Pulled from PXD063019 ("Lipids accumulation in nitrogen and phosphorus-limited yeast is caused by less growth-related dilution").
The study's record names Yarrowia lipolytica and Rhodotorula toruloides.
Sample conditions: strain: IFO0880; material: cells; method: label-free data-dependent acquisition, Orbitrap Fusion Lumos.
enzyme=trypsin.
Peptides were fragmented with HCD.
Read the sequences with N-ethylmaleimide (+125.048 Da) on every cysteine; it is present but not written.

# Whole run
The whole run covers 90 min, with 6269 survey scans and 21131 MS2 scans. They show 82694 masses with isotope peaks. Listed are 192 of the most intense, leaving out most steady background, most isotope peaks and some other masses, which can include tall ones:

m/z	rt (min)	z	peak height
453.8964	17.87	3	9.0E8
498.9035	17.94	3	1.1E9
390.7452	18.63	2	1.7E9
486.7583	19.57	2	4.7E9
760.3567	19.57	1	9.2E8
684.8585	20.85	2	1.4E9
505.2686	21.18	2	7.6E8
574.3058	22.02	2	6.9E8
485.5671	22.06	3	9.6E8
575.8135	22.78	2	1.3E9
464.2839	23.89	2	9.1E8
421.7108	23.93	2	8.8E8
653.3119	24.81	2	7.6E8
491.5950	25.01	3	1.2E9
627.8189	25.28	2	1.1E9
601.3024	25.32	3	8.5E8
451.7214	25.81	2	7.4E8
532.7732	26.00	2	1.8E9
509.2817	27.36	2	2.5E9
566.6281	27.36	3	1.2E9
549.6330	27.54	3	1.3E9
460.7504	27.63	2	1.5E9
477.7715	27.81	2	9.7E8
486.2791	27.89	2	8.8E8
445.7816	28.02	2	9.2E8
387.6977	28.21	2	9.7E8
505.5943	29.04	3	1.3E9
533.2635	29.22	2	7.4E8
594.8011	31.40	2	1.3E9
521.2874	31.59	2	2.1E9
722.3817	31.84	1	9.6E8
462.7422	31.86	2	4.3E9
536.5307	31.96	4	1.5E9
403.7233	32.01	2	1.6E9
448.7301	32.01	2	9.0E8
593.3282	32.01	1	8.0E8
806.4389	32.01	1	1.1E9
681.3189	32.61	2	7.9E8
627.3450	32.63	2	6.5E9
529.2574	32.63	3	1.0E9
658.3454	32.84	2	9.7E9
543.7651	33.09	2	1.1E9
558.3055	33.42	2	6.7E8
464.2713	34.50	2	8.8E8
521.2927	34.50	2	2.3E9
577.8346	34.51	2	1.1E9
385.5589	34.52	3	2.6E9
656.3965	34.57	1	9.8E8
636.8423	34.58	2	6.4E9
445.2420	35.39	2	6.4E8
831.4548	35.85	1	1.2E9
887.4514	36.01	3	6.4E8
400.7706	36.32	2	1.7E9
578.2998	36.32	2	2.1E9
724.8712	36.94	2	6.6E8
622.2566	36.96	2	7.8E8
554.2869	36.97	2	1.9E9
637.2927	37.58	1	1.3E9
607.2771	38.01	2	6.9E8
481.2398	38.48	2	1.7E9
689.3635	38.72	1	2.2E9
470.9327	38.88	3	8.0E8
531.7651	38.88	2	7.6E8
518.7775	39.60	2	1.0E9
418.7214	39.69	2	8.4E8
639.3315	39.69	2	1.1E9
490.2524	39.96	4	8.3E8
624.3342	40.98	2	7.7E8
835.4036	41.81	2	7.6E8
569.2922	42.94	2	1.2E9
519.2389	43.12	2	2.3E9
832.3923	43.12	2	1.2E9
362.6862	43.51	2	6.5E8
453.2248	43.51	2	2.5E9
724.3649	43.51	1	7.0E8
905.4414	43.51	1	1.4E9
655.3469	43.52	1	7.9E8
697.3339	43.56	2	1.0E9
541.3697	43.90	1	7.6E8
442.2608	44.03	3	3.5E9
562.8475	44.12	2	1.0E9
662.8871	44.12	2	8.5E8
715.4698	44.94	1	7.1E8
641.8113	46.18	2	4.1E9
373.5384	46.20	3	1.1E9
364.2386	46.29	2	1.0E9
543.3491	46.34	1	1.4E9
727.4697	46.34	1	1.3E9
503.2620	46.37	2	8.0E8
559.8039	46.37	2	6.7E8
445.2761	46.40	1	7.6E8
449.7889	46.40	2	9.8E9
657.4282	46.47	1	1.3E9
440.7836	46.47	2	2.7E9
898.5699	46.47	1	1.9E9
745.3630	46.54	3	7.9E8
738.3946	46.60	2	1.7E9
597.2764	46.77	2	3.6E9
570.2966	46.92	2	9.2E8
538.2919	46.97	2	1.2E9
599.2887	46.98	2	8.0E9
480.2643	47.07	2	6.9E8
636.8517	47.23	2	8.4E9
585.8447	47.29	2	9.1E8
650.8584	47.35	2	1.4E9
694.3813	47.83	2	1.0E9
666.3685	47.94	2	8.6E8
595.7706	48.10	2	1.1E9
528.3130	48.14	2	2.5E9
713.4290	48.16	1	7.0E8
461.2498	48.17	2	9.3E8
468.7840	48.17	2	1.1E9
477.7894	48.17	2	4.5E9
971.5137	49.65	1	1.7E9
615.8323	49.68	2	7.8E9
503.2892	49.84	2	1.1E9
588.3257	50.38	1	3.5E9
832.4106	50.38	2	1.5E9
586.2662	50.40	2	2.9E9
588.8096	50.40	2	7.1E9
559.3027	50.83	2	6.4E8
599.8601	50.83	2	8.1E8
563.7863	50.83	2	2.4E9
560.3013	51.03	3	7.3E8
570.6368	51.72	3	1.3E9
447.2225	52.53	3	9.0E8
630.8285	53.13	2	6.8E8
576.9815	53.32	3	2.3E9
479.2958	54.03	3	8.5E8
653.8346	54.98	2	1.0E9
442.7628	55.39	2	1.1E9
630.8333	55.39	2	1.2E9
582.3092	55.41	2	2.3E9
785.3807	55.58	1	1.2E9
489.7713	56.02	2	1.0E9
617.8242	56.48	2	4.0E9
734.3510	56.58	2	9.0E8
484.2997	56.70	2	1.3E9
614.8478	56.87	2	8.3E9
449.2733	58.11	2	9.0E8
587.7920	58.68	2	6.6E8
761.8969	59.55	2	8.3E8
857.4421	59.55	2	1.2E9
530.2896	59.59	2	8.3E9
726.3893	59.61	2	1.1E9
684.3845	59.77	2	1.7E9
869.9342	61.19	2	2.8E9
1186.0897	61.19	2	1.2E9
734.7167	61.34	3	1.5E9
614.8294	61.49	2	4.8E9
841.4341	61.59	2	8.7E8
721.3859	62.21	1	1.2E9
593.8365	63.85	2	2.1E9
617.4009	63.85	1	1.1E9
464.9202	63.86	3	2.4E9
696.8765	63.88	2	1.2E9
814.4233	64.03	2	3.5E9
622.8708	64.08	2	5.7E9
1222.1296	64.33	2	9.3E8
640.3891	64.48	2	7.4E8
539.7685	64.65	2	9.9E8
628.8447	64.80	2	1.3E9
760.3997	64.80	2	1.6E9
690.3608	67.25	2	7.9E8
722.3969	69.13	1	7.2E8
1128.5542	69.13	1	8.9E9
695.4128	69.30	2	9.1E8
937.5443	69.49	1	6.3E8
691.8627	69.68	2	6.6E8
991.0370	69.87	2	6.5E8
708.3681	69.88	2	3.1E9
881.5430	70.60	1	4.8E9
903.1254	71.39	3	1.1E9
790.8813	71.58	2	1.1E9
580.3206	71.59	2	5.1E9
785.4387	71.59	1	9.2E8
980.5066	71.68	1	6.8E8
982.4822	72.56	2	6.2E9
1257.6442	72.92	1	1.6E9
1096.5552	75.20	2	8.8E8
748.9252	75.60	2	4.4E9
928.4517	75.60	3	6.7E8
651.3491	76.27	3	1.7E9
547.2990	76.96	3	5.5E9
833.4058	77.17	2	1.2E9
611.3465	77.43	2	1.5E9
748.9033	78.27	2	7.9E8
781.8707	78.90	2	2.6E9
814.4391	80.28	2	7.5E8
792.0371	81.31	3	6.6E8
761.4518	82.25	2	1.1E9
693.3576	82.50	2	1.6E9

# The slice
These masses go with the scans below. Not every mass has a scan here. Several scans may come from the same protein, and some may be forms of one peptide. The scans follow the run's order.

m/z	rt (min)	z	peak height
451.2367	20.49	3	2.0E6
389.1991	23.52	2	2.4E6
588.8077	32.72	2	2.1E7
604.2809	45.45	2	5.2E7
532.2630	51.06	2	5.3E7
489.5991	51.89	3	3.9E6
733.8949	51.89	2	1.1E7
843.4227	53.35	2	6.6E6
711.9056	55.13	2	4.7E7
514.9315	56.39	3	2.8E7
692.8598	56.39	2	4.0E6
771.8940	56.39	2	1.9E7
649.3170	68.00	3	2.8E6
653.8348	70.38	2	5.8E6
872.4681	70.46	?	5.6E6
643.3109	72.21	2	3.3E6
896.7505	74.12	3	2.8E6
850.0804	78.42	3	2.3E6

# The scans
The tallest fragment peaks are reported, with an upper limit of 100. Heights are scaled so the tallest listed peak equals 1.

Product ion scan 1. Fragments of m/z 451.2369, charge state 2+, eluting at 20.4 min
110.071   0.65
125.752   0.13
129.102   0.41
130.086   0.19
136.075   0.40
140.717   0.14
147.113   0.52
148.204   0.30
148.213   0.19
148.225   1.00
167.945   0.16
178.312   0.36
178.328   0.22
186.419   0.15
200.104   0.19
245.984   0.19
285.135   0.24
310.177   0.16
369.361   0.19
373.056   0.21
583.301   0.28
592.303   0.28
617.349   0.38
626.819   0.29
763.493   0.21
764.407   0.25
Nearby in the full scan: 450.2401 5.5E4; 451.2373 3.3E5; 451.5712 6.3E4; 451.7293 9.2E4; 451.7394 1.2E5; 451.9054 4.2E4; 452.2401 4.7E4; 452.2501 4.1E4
Labelled peaks:
- imm. H, 110.071
- y1-H2O, 129.102
- y1-NH3, 130.086
- imm. Y, 136.075
- y1, 147.113
- b2, 285.135
- y2, 310.177
- b5, 592.303
- y5, 617.349
- y6, 764.407
Best hit: HFHGLYK [0.70]
From: coproporphyrinogen oxidase (AAT19DRAFT_14197, A0A2T0AAY9), if the peptide is right

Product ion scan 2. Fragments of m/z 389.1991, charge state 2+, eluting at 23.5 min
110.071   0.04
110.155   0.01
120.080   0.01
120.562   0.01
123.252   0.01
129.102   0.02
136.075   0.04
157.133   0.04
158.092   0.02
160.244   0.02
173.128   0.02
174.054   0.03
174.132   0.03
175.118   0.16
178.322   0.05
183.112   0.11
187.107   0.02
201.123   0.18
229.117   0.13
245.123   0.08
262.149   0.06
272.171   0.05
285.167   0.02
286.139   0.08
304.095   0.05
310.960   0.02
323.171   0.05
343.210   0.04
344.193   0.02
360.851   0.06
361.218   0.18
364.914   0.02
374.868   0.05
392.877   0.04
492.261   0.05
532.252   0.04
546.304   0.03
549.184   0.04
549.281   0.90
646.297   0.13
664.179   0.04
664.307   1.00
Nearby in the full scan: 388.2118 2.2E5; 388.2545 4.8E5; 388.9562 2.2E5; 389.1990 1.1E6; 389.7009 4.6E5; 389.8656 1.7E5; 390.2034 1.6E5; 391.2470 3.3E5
Labelled peaks:
- y1-NH3, 158.092
- y1, 175.118
- int(VS), 187.107
- a2, 201.123
- b2, 229.117
- y2-NH3, 245.123
- y2, 262.149
- b3, 286.139
- int(DGM), 304.095
- y3-H2O, 343.210
- y3-NH3, 344.193
- y3, 361.218
- y4, 492.261
- y5-NH3, 532.252
- y5, 549.281
- y6-H2O, 646.297
- y6, 664.307
Best hit: IDGMVSR [0.99]
From: Dynein heavy chain, cytoplasmic (FGENESH: predicted gene_1.107, A0A0K3CAS4)

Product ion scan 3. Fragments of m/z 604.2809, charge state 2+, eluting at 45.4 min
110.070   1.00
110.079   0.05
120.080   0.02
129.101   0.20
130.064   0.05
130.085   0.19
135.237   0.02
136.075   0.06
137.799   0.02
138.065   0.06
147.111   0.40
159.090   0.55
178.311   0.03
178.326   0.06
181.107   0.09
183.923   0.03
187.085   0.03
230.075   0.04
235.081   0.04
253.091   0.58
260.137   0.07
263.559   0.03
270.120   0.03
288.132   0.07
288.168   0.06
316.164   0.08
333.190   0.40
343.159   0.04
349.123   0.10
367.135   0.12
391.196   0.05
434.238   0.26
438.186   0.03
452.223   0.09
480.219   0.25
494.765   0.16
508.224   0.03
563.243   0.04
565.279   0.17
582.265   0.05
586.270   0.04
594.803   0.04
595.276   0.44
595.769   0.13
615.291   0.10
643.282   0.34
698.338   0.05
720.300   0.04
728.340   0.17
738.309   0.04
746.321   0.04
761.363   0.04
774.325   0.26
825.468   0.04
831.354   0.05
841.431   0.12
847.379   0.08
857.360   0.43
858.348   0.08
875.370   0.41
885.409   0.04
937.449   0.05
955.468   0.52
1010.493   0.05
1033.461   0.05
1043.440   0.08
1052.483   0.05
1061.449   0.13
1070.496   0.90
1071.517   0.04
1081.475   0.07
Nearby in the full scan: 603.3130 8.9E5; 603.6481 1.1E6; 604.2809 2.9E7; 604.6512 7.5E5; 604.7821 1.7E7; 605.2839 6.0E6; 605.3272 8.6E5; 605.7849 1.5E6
Labelled peaks:
- imm. H, 110.070
- y1-H2O, 129.101
- y1-NH3, 130.085
- imm. Y, 136.075
- y1, 147.111
- imm. W, 159.090
- int(DN), 230.075
- b2-H2O, 235.081
- b2, 253.091
- int(TW-CO), 260.137
- int(TW), 288.132
- y2-NH3, 316.164
- y2, 333.190
- int(DNL), 343.159
- b3-H2O, 349.123
- b3, 367.135
- int(NLY), 391.196
- y3, 434.238
- b7++, 438.186
- a4, 452.223
- b4, 480.219
- y4, 565.279
- p-H2O++, 595.276
- p-NH3++, 595.769
- a5, 615.291
- b5, 643.282
- y5, 728.340
- b6, 774.325
- y6, 841.431
- a7, 847.379
- b7-H2O, 857.360
- b7-NH3, 858.348
- b7, 875.370
- y7-H2O, 937.449
- y7, 955.468
- b8-H2O, 1043.440
- y8-H2O, 1052.483
- b8, 1061.449
- y8, 1070.496
Best hit: HDNLYMTWK [0.99]
From: NADH dehydrogenase [ubiquinone] 1 beta subcomplex subunit 7 (FGENESH: predicted gene_5.289, A0A0K3CDA9)

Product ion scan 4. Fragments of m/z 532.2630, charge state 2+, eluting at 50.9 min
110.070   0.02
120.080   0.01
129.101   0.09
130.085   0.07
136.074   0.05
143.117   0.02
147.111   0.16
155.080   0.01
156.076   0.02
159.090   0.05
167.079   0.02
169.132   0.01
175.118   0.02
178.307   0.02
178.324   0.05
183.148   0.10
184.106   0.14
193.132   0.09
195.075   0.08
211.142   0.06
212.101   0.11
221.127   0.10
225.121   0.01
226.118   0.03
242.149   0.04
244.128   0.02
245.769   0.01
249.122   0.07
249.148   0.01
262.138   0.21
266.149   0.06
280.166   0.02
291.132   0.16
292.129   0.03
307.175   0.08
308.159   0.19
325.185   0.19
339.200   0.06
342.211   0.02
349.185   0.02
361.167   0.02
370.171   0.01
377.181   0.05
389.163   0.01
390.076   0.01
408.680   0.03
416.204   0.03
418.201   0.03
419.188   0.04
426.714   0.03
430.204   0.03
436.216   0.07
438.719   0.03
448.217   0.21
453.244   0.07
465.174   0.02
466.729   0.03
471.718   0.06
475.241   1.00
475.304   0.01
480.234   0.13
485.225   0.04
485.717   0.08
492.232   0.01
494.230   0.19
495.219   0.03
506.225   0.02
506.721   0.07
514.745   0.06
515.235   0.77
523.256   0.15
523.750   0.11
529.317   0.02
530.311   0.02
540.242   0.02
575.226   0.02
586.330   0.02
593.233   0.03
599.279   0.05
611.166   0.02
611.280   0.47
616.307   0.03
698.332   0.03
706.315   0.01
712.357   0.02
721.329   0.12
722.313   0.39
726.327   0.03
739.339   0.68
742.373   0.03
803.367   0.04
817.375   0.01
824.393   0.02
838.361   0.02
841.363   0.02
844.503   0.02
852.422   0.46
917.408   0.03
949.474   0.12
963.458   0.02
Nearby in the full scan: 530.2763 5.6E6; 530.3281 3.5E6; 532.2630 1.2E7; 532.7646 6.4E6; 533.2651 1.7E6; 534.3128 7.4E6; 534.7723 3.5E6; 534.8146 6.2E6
Labelled peaks:
- y1-H2O, 129.101
- y1-NH3, 130.085
- imm. Y, 136.074
- y1, 147.111
- imm. W, 159.090
- int(PL-CO), 183.148
- a2, 184.106
- b2-NH3, 195.075
- int(PL), 211.142
- b2, 212.101
- int(LQ), 242.149
- y2-H2O, 244.128
- y2, 262.138
- int(QY), 292.129
- b3-H2O, 307.175
- b3-NH3, 308.159
- b3, 325.185
- int(PLQ), 339.200
- y5-H2O++, 361.167
- y5++, 370.171
- y6-NH3++, 418.201
- y6++, 426.714
- y3-H2O, 430.204
- b4-NH3, 436.216
- y3, 448.217
- b4, 453.244
- int(YWD), 465.174
- y7-NH3++, 466.729
- y7++, 475.241
- p-H2O++, 523.256
- p-NH3++, 523.750
- int(QYWD), 593.233
- b5-NH3, 599.279
- y4, 611.280
- b5, 616.307
- y5-H2O, 721.329
- y5-NH3, 722.313
- y5, 739.339
- int(PLQYWD), 803.367
- y6, 852.422
- b7, 917.408
- y7, 949.474
Best hit: NPLQYWDK [0.99]
From: BY PROTMAP: gi|472588555|gb|EMS26027.1| NADH dehydrogenase (Ubiquinone) 1 beta subcomplex 8 [Rhodosporidium toruloides NP11] gi|647396344|emb|CDR38440.1| RHTO0S03e09538g1_1 [Rhodosporidium toruloides] (FGENESH: predicted gene_1.478, A0A0K3C7I1)

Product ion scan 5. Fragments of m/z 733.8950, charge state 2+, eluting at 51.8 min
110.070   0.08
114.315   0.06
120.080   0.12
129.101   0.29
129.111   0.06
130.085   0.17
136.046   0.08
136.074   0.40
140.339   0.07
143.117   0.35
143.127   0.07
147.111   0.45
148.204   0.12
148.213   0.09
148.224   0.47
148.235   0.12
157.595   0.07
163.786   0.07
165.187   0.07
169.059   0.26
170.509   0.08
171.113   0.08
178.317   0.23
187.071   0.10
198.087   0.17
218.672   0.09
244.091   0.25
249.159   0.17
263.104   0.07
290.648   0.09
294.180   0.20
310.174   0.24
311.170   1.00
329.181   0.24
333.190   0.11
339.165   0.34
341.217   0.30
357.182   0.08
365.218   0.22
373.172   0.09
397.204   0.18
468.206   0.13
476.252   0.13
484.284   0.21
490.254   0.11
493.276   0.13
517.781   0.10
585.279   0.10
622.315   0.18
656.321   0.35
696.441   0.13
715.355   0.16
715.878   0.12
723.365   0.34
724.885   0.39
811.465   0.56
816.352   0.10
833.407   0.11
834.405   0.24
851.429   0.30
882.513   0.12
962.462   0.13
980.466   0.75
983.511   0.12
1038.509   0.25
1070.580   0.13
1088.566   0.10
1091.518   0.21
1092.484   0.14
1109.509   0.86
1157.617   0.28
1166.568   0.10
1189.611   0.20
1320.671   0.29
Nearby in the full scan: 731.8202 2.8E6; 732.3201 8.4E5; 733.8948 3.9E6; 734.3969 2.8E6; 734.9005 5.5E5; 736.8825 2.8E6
Labelled peaks:
- y1-H2O, 129.101
- y1-NH3, 130.085
- imm. Y, 136.074
- y1, 147.111
- y2, 310.174
- int(VDAS), 373.172
- y3, 397.204
- b4, 484.284
- y5, 585.279
- y6, 656.321
- b6, 696.441
- p-H2O++, 724.885
- b7, 811.465
- b8, 882.513
- y9, 983.511
- b10, 1070.580
- b11, 1157.617
- b12, 1320.671
Best hit: LRVDLVDASTSYK [0.99]
From: Subtilisin-like serine protease (AAT19DRAFT_15014, A0A2T0A9F8)

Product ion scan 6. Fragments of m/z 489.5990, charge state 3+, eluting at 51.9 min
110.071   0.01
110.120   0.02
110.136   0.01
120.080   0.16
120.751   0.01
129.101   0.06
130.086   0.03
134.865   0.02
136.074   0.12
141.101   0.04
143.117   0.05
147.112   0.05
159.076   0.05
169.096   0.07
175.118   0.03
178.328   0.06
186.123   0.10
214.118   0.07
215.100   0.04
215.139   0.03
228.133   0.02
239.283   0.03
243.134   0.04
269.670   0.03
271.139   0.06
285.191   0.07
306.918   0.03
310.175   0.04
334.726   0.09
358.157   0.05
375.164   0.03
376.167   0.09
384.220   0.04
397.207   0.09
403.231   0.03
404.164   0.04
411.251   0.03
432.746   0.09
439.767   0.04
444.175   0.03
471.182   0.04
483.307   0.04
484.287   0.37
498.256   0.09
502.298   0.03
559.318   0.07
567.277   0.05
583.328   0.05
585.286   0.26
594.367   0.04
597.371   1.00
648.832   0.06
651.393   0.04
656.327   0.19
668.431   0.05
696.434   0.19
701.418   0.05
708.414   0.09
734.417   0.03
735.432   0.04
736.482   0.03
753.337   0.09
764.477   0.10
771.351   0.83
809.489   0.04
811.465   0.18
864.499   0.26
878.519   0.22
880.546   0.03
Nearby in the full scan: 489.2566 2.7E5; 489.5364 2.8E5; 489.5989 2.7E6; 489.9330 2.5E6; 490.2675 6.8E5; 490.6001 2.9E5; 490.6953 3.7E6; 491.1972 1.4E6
The same neutral mass as scan 5, at another charge and at about the same time. Recurring here: scan 5's b4, b6, b7, y1, y2, y3, y5 and y6.
Labelled peaks:
- y1-H2O, 129.101
- y1-NH3, 130.086
- imm. Y, 136.074
- y1, 147.112
- int(AS), 159.076
- int(VD), 215.100
- y2, 310.175
- y3, 397.207
- b8-H2O++, 432.746
- b4, 484.287
- y4, 498.256
- y5-H2O, 567.277
- y5, 585.286
- b5, 597.371
- y6, 656.327
- b6, 696.434
- y7-H2O, 753.337
- y7, 771.351
- b7, 811.465
- b8-H2O, 864.499
Best hit: LRVDLVDASTSYK [0.99]
From: Subtilisin-like serine protease (AAT19DRAFT_15014, A0A2T0A9F8)

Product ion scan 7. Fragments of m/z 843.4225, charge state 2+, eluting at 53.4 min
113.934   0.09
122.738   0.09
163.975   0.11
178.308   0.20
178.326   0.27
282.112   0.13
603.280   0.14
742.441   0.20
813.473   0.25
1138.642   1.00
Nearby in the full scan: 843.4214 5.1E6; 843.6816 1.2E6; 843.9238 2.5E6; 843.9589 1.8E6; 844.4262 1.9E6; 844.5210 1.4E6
Labelled peaks:
- y8, 742.441
- y9, 813.473
- y12, 1138.642
Best hit: EGTMEPEVAPAAVSAVK [0.60]
From: MYST-type HAT domain-containing protein (FGENESH: predicted gene_14.65, A0A0K3CLX1), if the peptide is right

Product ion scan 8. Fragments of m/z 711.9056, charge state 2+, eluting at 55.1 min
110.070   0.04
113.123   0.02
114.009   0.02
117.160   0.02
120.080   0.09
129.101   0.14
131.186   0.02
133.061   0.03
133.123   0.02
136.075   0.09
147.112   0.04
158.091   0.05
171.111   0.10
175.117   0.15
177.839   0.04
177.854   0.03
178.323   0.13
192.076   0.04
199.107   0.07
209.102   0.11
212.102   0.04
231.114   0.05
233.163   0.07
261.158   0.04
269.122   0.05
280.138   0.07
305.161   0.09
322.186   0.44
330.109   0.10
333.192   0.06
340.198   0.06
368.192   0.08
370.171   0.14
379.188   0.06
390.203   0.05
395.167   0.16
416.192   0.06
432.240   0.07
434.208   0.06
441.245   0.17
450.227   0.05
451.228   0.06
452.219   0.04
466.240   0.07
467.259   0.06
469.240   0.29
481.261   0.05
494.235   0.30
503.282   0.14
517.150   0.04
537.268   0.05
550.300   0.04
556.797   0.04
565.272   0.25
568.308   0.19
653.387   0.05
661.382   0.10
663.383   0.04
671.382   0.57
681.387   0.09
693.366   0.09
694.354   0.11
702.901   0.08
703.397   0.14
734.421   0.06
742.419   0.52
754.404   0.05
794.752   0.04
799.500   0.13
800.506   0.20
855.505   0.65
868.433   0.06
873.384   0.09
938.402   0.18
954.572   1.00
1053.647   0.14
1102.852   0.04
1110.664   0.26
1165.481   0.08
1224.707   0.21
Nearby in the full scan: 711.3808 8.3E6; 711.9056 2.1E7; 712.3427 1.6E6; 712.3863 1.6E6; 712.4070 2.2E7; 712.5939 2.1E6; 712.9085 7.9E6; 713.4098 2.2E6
Labelled peaks:
- y1-NH3, 158.091
- a2, 171.111
- y1, 175.117
- b2, 199.107
- int(PN), 212.102
- int(PNG), 269.122
- int(PNGV), 368.192
- b4, 370.171
- a5, 441.245
- b5-H2O, 451.228
- b5-NH3, 452.219
- int(PNGVV), 467.259
- b5, 469.240
- b6-H2O, 550.300
- b6, 568.308
- y13++, 661.382
- b7-H2O, 663.383
- y6, 671.382
- b7, 681.387
- p-H2O++, 702.901
- p-NH3++, 703.397
- b8-H2O, 734.421
- y7, 742.419
- y8, 855.505
- y9, 954.572
- y10, 1053.647
- y11, 1110.664
- y12, 1224.707
Best hit: TPNGVVLAPTQIGR [0.99]
From: Dynein heavy chain, cytoplasmic (FGENESH: predicted gene_1.107, A0A0K3CAS4)

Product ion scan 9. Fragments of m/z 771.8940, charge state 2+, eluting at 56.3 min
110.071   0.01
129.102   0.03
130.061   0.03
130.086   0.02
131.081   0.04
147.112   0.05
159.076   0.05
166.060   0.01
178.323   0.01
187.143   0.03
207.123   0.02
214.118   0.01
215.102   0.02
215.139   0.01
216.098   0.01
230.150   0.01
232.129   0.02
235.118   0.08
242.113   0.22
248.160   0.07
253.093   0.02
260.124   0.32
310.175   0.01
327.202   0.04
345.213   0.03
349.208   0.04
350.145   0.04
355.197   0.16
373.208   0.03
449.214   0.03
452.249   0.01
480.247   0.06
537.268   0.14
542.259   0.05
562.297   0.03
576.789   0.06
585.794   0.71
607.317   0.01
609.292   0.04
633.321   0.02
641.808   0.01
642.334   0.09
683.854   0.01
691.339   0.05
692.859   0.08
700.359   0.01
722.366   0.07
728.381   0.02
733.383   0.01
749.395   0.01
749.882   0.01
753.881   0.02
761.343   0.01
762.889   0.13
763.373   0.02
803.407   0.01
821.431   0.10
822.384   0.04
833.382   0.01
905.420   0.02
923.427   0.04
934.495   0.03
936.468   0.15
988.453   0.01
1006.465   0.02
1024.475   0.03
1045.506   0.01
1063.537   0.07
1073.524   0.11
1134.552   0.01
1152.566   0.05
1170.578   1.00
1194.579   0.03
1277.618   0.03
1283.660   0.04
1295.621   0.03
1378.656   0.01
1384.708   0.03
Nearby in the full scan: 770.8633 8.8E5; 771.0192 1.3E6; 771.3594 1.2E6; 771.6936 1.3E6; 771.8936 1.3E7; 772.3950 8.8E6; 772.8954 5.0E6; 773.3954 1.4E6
Labelled peaks:
- imm. H, 110.071
- y1-H2O, 129.102
- y1-NH3, 130.086
- a2, 131.081
- y1, 147.112
- b2, 159.076
- int(TL-CO), 187.143
- int(PH-CO), 207.123
- int(DV), 215.102
- int(TL), 215.139
- y2-H2O, 230.150
- a3, 232.129
- int(PH), 235.118
- b3-H2O, 242.113
- y2, 248.160
- int(HD), 253.093
- b3, 260.124
- a4, 345.213
- y3, 349.208
- int(PHD), 350.145
- b4-H2O, 355.197
- b4, 373.208
- int(PHDV), 449.214
- b5-H2O, 452.249
- y4, 480.247
- y9++, 537.268
- int(PHDVL), 562.297
- y10-H2O++, 576.789
- y10++, 585.794
- b6, 607.317
- y5, 609.292
- y11-H2O++, 633.321
- y11++, 642.334
- y12-H2O++, 683.854
- int(PHDVLE), 691.339
- y12++, 692.859
- y6, 722.366
- y13++, 728.381
- p-H2O++, 762.889
- p-NH3++, 763.373
- b8-H2O, 803.407
- b9, 934.495
- y8, 936.468
- b10, 1063.537
- y9, 1073.524
- y10-H2O, 1152.566
- y10, 1170.578
- b11, 1194.579
- b12-H2O, 1277.618
- y11, 1283.660
- b12, 1295.621
- b13-H2O, 1378.656
- y12, 1384.708
Best hit: SATLPHDVLEMTTK [0.99]
From: RNA helicase (RHTO0S_07e08218g, A0A061B629)

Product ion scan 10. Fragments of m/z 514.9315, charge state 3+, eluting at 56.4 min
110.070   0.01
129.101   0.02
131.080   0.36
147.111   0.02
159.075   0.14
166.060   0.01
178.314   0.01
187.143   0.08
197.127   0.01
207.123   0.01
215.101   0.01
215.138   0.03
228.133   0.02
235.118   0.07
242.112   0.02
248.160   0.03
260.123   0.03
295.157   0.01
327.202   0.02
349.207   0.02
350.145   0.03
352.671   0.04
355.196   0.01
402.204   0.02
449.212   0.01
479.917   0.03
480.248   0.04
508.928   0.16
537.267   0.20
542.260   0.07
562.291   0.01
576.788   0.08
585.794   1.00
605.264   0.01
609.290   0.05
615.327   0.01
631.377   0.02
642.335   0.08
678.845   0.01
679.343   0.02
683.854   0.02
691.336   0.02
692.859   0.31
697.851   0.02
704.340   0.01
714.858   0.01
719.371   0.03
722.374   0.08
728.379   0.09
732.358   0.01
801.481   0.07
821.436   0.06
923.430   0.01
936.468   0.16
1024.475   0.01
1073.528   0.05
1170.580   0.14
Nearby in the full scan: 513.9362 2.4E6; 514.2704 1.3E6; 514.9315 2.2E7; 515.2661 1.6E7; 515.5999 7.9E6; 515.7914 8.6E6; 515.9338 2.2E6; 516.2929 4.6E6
The same neutral mass as scan 9, in a different charge state and at about the same time. Recurring here: that scan's y8, y9, y9++, y10, y10++, y11++, y12++ and y13++.
Labelled peaks:
- imm. H, 110.070
- y1-H2O, 129.101
- a2, 131.080
- y1, 147.111
- b2, 159.075
- int(TL-CO), 187.143
- int(TL-H2O), 197.127
- int(PH-CO), 207.123
- int(DV), 215.101
- int(TL), 215.138
- int(PH), 235.118
- b3-H2O, 242.112
- y2, 248.160
- b3, 260.123
- b6-H2O++, 295.157
- y3, 349.207
- int(PHD), 350.145
- b7-H2O++, 352.671
- b4-H2O, 355.196
- b8-H2O++, 402.204
- int(PHDV), 449.212
- y4, 480.248
- p-H2O+++, 508.928
- y9++, 537.267
- y10-H2O++, 576.788
- y10++, 585.794
- y5, 609.290
- y11++, 642.335
- y12-H2O++, 683.854
- int(PHDVLE), 691.336
- y12++, 692.859
- b7-H2O, 704.340
- y13-H2O++, 719.371
- y6, 722.374
- y13++, 728.379
- y7, 821.436
- y8, 936.468
- y9, 1073.528
- y10, 1170.580
Best hit: SATLPHDVLEMTTK [0.99]
From: RNA helicase (RHTO0S_07e08218g, A0A061B629)

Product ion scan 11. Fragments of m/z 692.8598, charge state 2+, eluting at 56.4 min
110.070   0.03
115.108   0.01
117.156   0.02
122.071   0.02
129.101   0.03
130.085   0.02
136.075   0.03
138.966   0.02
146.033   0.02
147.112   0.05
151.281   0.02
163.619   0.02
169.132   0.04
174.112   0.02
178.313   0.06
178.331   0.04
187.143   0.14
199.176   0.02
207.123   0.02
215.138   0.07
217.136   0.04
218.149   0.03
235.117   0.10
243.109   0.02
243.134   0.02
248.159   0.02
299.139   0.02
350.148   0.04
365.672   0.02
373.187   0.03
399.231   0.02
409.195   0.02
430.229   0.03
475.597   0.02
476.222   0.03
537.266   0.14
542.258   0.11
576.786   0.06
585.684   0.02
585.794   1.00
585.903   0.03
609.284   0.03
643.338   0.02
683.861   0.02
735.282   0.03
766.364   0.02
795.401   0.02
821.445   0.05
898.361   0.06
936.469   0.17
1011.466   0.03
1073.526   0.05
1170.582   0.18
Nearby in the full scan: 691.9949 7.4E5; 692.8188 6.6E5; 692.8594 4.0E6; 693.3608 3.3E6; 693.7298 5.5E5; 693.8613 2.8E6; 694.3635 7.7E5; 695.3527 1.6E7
Against scan 10, this peptide measures about 158.07 Da lighter. The two peak together, so the shorter may have broken off the longer in the ion source. The peaks in common include that scan's y2, y5, y7, y8, y9, y9++, y10 and y10++.
Labelled peaks:
- imm. H, 110.070
- y1-H2O, 129.101
- y1-NH3, 130.085
- y1, 147.112
- a2, 187.143
- int(PH-CO), 207.123
- b2, 215.138
- int(PH), 235.117
- int(LE), 243.134
- y2, 248.159
- int(PHD), 350.148
- y9++, 537.266
- y10-H2O++, 576.786
- y10++, 585.794
- y5, 609.284
- p-H2O++, 683.861
- y7, 821.445
- y8, 936.469
- y9, 1073.526
- y10, 1170.582
Best hit: TLPHDVLEMTTK [0.99]
From: RNA helicase (RHTO0S_07e08218g, A0A061B629)

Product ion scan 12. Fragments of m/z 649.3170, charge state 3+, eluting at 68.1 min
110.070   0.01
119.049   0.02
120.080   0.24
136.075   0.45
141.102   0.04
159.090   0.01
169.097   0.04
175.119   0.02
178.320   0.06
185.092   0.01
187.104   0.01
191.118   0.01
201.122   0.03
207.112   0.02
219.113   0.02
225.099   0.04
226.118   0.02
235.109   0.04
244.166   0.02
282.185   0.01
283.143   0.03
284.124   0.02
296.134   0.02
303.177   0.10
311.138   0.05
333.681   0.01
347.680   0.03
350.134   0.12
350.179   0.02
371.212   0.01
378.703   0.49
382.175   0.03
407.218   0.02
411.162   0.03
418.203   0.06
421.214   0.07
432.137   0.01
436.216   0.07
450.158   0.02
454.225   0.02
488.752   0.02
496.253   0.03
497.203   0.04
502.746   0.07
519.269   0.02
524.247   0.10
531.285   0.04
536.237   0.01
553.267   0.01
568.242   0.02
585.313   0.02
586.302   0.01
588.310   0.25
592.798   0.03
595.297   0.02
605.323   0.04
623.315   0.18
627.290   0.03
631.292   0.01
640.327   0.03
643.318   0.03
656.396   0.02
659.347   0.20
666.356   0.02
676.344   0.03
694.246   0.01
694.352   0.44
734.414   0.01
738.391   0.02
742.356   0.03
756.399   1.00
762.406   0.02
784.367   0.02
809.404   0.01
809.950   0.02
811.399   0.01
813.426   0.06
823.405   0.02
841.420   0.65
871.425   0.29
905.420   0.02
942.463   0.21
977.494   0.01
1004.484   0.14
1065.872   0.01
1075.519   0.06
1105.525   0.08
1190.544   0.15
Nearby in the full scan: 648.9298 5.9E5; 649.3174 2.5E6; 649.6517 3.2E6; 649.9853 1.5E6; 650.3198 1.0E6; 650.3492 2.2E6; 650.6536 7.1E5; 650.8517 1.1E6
Labelled peaks:
- imm. H, 110.070
- imm. F, 120.080
- imm. Y, 136.075
- int(PA-CO), 141.102
- int(PA), 169.097
- y1, 175.119
- int(AF-CO), 191.118
- int(YA-CO), 207.112
- int(AF), 219.113
- b2, 225.099
- int(PAG), 226.118
- int(YA), 235.109
- int(FY-CO), 283.143
- int(ADP), 284.124
- b3, 296.134
- y3, 303.177
- int(FY), 311.138
- b7++, 347.680
- int(YAD), 350.134
- y8++, 378.703
- int(AFY), 382.175
- b4, 411.162
- y4, 418.203
- b8++, 421.214
- y9++, 436.216
- a5, 496.253
- int(FYAD), 497.203
- b9++, 502.746
- b5, 524.247
- y5, 531.285
- y11++, 553.267
- y6, 588.310
- b6, 623.315
- p-H2O+++, 643.318
- y7, 659.347
- a7, 666.356
- b7-H2O, 676.344
- b7, 694.352
- y8-H2O, 738.391
- y8, 756.399
- a8, 813.426
- b8-H2O, 823.405
- b8, 841.420
- y9, 871.425
- y10, 942.463
- b9, 1004.484
- b10, 1075.519
- y11, 1105.525
- b11, 1190.544
Best hit: SHADLVAFYADPAGLDAGR [0.99]
From: Dynein heavy chain, cytoplasmic (FGENESH: predicted gene_1.107, A0A0K3CAS4)

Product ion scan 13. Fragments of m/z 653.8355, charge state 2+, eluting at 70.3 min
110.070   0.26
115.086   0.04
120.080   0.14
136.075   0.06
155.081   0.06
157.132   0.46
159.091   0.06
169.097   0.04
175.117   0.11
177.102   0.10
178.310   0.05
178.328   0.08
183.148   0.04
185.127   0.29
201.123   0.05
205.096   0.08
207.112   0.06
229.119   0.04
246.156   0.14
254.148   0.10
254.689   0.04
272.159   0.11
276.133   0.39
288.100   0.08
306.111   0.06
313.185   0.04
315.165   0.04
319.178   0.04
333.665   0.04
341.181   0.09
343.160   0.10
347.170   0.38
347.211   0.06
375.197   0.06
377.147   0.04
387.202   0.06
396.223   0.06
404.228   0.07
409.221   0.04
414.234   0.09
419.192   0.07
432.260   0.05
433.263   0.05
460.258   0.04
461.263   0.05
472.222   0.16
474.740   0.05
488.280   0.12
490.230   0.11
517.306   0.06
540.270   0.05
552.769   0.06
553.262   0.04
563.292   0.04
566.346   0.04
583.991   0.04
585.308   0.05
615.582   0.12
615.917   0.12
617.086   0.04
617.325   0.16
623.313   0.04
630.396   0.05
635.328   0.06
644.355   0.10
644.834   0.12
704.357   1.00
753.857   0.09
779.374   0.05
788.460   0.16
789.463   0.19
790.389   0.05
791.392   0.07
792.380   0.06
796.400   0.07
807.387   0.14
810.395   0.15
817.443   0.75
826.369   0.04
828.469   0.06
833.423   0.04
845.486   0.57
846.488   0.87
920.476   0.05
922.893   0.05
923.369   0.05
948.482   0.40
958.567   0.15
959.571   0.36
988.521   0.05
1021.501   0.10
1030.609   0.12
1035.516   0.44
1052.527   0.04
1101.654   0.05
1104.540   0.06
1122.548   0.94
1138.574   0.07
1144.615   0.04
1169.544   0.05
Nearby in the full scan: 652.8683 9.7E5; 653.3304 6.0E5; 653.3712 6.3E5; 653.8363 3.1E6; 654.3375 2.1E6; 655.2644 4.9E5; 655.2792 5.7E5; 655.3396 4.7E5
Labelled peaks:
- a2, 157.132
- y1, 175.117
- b2, 185.127
- int(LS), 201.123
- y2, 246.156
- b3-H2O, 254.148
- b3, 272.159
- int(SSM-H2O), 288.100
- int(SSM), 306.111
- b4-H2O, 341.181
- y3, 375.197
- y7++, 409.221
- int(LSSM), 419.192
- b5-H2O, 472.222
- y8++, 474.740
- y4, 488.280
- b5, 490.230
- y10-H2O++, 552.769
- y10-NH3++, 553.262
- b6-H2O, 585.308
- y5, 617.325
- p-H2O++, 644.834
- y6, 704.357
- y7, 817.443
- y8, 948.482
- y9, 1035.516
- y10-H2O, 1104.540
- y10, 1122.548
Best hit: ALSSMISELEAR [0.99]
From: Dynein heavy chain, cytoplasmic (FGENESH: predicted gene_1.107, A0A0K3CAS4)

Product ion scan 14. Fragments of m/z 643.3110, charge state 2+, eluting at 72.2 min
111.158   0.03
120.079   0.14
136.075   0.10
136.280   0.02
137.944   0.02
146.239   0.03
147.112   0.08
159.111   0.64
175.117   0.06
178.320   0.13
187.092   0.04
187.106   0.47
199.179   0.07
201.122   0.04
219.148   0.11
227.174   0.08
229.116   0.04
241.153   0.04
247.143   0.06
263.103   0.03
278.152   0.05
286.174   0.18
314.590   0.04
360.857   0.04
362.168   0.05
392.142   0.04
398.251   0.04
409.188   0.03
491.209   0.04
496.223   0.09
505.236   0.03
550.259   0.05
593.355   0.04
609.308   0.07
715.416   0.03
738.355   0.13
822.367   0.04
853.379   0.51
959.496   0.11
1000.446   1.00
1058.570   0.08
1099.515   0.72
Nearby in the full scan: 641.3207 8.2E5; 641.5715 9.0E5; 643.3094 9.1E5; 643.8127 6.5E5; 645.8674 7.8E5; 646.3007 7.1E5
Labelled peaks:
- imm. F, 120.079
- y1, 147.112
- a2, 159.111
- b2, 187.106
- int(IS), 201.122
- int(VF-CO), 219.148
- int(VF), 247.143
- int(FD), 263.103
- y2, 278.152
- b3, 286.174
- int(VFD), 362.168
- int(FDE), 392.142
- y3, 409.188
- int(VFDE), 491.209
- y4, 496.223
- y9++, 550.259
- y5, 609.308
- y6, 738.355
- y7, 853.379
- y8, 1000.446
- y9, 1099.515
Best hit: SVVFDEISMMK [0.99]
From: Autophagy-related protein 14 (AAT19DRAFT_14813, A0A2T0A8W6)

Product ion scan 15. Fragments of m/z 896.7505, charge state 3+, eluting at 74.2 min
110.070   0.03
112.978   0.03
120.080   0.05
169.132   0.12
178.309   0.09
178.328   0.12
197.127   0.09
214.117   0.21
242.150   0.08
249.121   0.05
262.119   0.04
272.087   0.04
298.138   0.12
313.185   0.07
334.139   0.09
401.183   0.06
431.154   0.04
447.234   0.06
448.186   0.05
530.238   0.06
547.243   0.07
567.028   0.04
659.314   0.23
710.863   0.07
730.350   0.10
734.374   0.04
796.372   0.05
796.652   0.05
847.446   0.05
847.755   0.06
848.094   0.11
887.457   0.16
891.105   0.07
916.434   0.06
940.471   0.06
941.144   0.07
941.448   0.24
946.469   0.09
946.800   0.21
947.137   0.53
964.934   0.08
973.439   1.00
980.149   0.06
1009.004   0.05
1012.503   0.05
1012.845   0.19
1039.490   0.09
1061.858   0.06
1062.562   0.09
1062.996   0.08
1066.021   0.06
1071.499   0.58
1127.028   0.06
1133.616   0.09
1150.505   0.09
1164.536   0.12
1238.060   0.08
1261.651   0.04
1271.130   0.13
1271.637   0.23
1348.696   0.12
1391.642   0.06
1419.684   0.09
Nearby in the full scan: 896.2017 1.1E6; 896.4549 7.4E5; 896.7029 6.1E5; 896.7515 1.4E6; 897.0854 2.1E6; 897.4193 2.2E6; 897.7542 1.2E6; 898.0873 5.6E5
Labelled peaks:
- imm. H, 110.070
- imm. F, 120.080
- int(PV-CO), 169.132
- int(PV), 197.127
- b2, 214.117
- int(LQ), 242.150
- int(NF), 262.119
- int(FGE), 334.139
- b4-NH3, 401.183
- y3, 447.234
- b5, 547.243
- y5, 659.314
- y6, 730.350
- y7, 916.434
- y16-NH3++, 964.934
- y16++, 973.439
- y18-NH3++, 1062.996
- y18++, 1071.499
- y19-H2O++, 1127.028
- y9, 1150.505
- y20++, 1164.536
- y21++, 1238.060
- y11, 1391.642
Best hit: VNFGEPVPLNDDLQSM[Oxidation]WAPDYHK [0.90]
From: BY PROTMAP: gi|472588555|gb|EMS26027.1| NADH dehydrogenase (Ubiquinone) 1 beta subcomplex 8 [Rhodosporidium toruloides NP11] gi|647396344|emb|CDR38440.1| RHTO0S03e09538g1_1 [Rhodosporidium toruloides] (FGENESH: predicted gene_1.478, A0A0K3C7I1)

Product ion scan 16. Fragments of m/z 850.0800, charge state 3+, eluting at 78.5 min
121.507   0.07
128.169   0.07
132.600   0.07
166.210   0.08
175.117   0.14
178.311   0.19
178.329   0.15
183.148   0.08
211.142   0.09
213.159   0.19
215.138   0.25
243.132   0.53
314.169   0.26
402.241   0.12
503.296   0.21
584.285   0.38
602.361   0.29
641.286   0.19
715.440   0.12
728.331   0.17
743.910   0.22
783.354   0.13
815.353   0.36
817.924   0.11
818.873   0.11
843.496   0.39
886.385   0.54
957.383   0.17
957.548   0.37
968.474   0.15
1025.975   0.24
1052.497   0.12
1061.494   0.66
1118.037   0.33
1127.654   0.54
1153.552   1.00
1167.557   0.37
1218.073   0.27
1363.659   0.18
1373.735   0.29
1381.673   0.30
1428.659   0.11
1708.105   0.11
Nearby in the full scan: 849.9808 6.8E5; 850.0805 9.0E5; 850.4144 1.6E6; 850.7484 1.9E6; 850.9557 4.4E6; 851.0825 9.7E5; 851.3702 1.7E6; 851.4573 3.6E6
Labelled peaks:
- y1, 175.117
- int(PL-CO), 183.148
- int(PL), 211.142
- a2, 215.138
- b2, 243.132
- b3, 314.169
- y11++, 584.285
- y5, 641.286
- y6, 728.331
- y15++, 783.354
- y7, 815.353
- y16++, 818.873
- y8, 886.385
- y18++, 968.474
- y19++, 1025.975
- y10-H2O, 1052.497
- y20++, 1061.494
- y21++, 1118.037
- y22++, 1153.552
- y11, 1167.557
- y23++, 1218.073
- b13-H2O, 1363.659
- b13, 1381.673
- y14, 1428.659
Best hit: IEAIADWIAHSSSPLAASSYSSER [0.99]
From: Inositol phosphophingolipids phospholipase C (AAT19DRAFT_15857, A0A2T0A507)

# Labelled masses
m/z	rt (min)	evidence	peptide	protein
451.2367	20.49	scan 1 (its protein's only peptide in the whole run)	HFHGLYK (uncertain)	coproporphyrinogen oxidase (A0A2T0AAY9), if the peptide is right (rests on one peptide)
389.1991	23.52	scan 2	IDGMVSR	Dynein heavy chain, cytoplasmic (A0A0K3CAS4)
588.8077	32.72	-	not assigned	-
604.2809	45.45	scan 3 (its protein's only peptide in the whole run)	HDNLYMTWK	NADH dehydrogenase [ubiquinone] 1 beta subcomplex subunit 7 (A0A0K3CDA9) (rests on one peptide)
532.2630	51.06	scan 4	NPLQYWDK	BY PROTMAP: gi|472588555|gb|EMS26027.1| NADH dehydrogenase (Ubiquinone) 1 beta subcomplex 8 [Rhodosporidium toruloides NP11] gi|647396344|emb|CDR38440.1| RHTO0S03e09538g1_1 [Rhodosporidium toruloides] (A0A0K3C7I1)
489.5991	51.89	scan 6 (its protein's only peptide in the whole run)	LRVDLVDASTSYK	Subtilisin-like serine protease (A0A2T0A9F8) (rests on one peptide)
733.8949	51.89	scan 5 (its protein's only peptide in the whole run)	LRVDLVDASTSYK	Subtilisin-like serine protease (A0A2T0A9F8) (rests on one peptide)
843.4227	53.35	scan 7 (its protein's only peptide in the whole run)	EGTMEPEVAPAAVSAVK (uncertain)	MYST-type HAT domain-containing protein (A0A0K3CLX1), if the peptide is right (rests on one peptide)
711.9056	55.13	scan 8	TPNGVVLAPTQIGR	Dynein heavy chain, cytoplasmic (A0A0K3CAS4)
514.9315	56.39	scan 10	SATLPHDVLEMTTK	RNA helicase (A0A061B629)
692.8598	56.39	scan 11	TLPHDVLEMTTK	RNA helicase (A0A061B629)
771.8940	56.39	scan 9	SATLPHDVLEMTTK	RNA helicase (A0A061B629)
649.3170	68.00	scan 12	SHADLVAFYADPAGLDAGR	Dynein heavy chain, cytoplasmic (A0A0K3CAS4)
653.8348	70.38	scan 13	ALSSMISELEAR	Dynein heavy chain, cytoplasmic (A0A0K3CAS4)
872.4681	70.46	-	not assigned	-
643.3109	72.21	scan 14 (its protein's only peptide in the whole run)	SVVFDEISMMK	Autophagy-related protein 14 (A0A2T0A8W6) (rests on one peptide)
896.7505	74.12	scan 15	VNFGEPVPLNDDLQSM[Oxidation]WAPDYHK	BY PROTMAP: gi|472588555|gb|EMS26027.1| NADH dehydrogenase (Ubiquinone) 1 beta subcomplex 8 [Rhodosporidium toruloides NP11] gi|647396344|emb|CDR38440.1| RHTO0S03e09538g1_1 [Rhodosporidium toruloides] (A0A0K3C7I1)
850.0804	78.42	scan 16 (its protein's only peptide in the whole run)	IEAIADWIAHSSSPLAASSYSSER	Inositol phosphophingolipids phospholipase C (A0A2T0A507) (rests on one peptide)

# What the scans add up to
- Scans 2, 8, 12 and 13: 4 peptides of Dynein heavy chain, cytoplasmic (FGENESH: predicted gene_1.107, A0A0K3CAS4). These scans cover residues 1725-1731, 1772-1790, 2670-2683 and 3453-3464 of its 4364 residues.
- Scans 4 and 15: 2 peptides of BY PROTMAP: gi|472588555|gb|EMS26027.1| NADH dehydrogenase (Ubiquinone) 1 beta subcomplex 8 [Rhodosporidium toruloides NP11] gi|647396344|emb|CDR38440.1| RHTO0S03e09538g1_1 [Rhodosporidium toruloides] (FGENESH: predicted gene_1.478, A0A0K3C7I1). These scans cover residues 65-72 and 76-98 of its 165 residues.
- Scans 9, 10 and 11: 2 peptides of RNA helicase (RHTO0S_07e08218g, A0A061B629). These scans cover residues 203-216 of its 396 residues.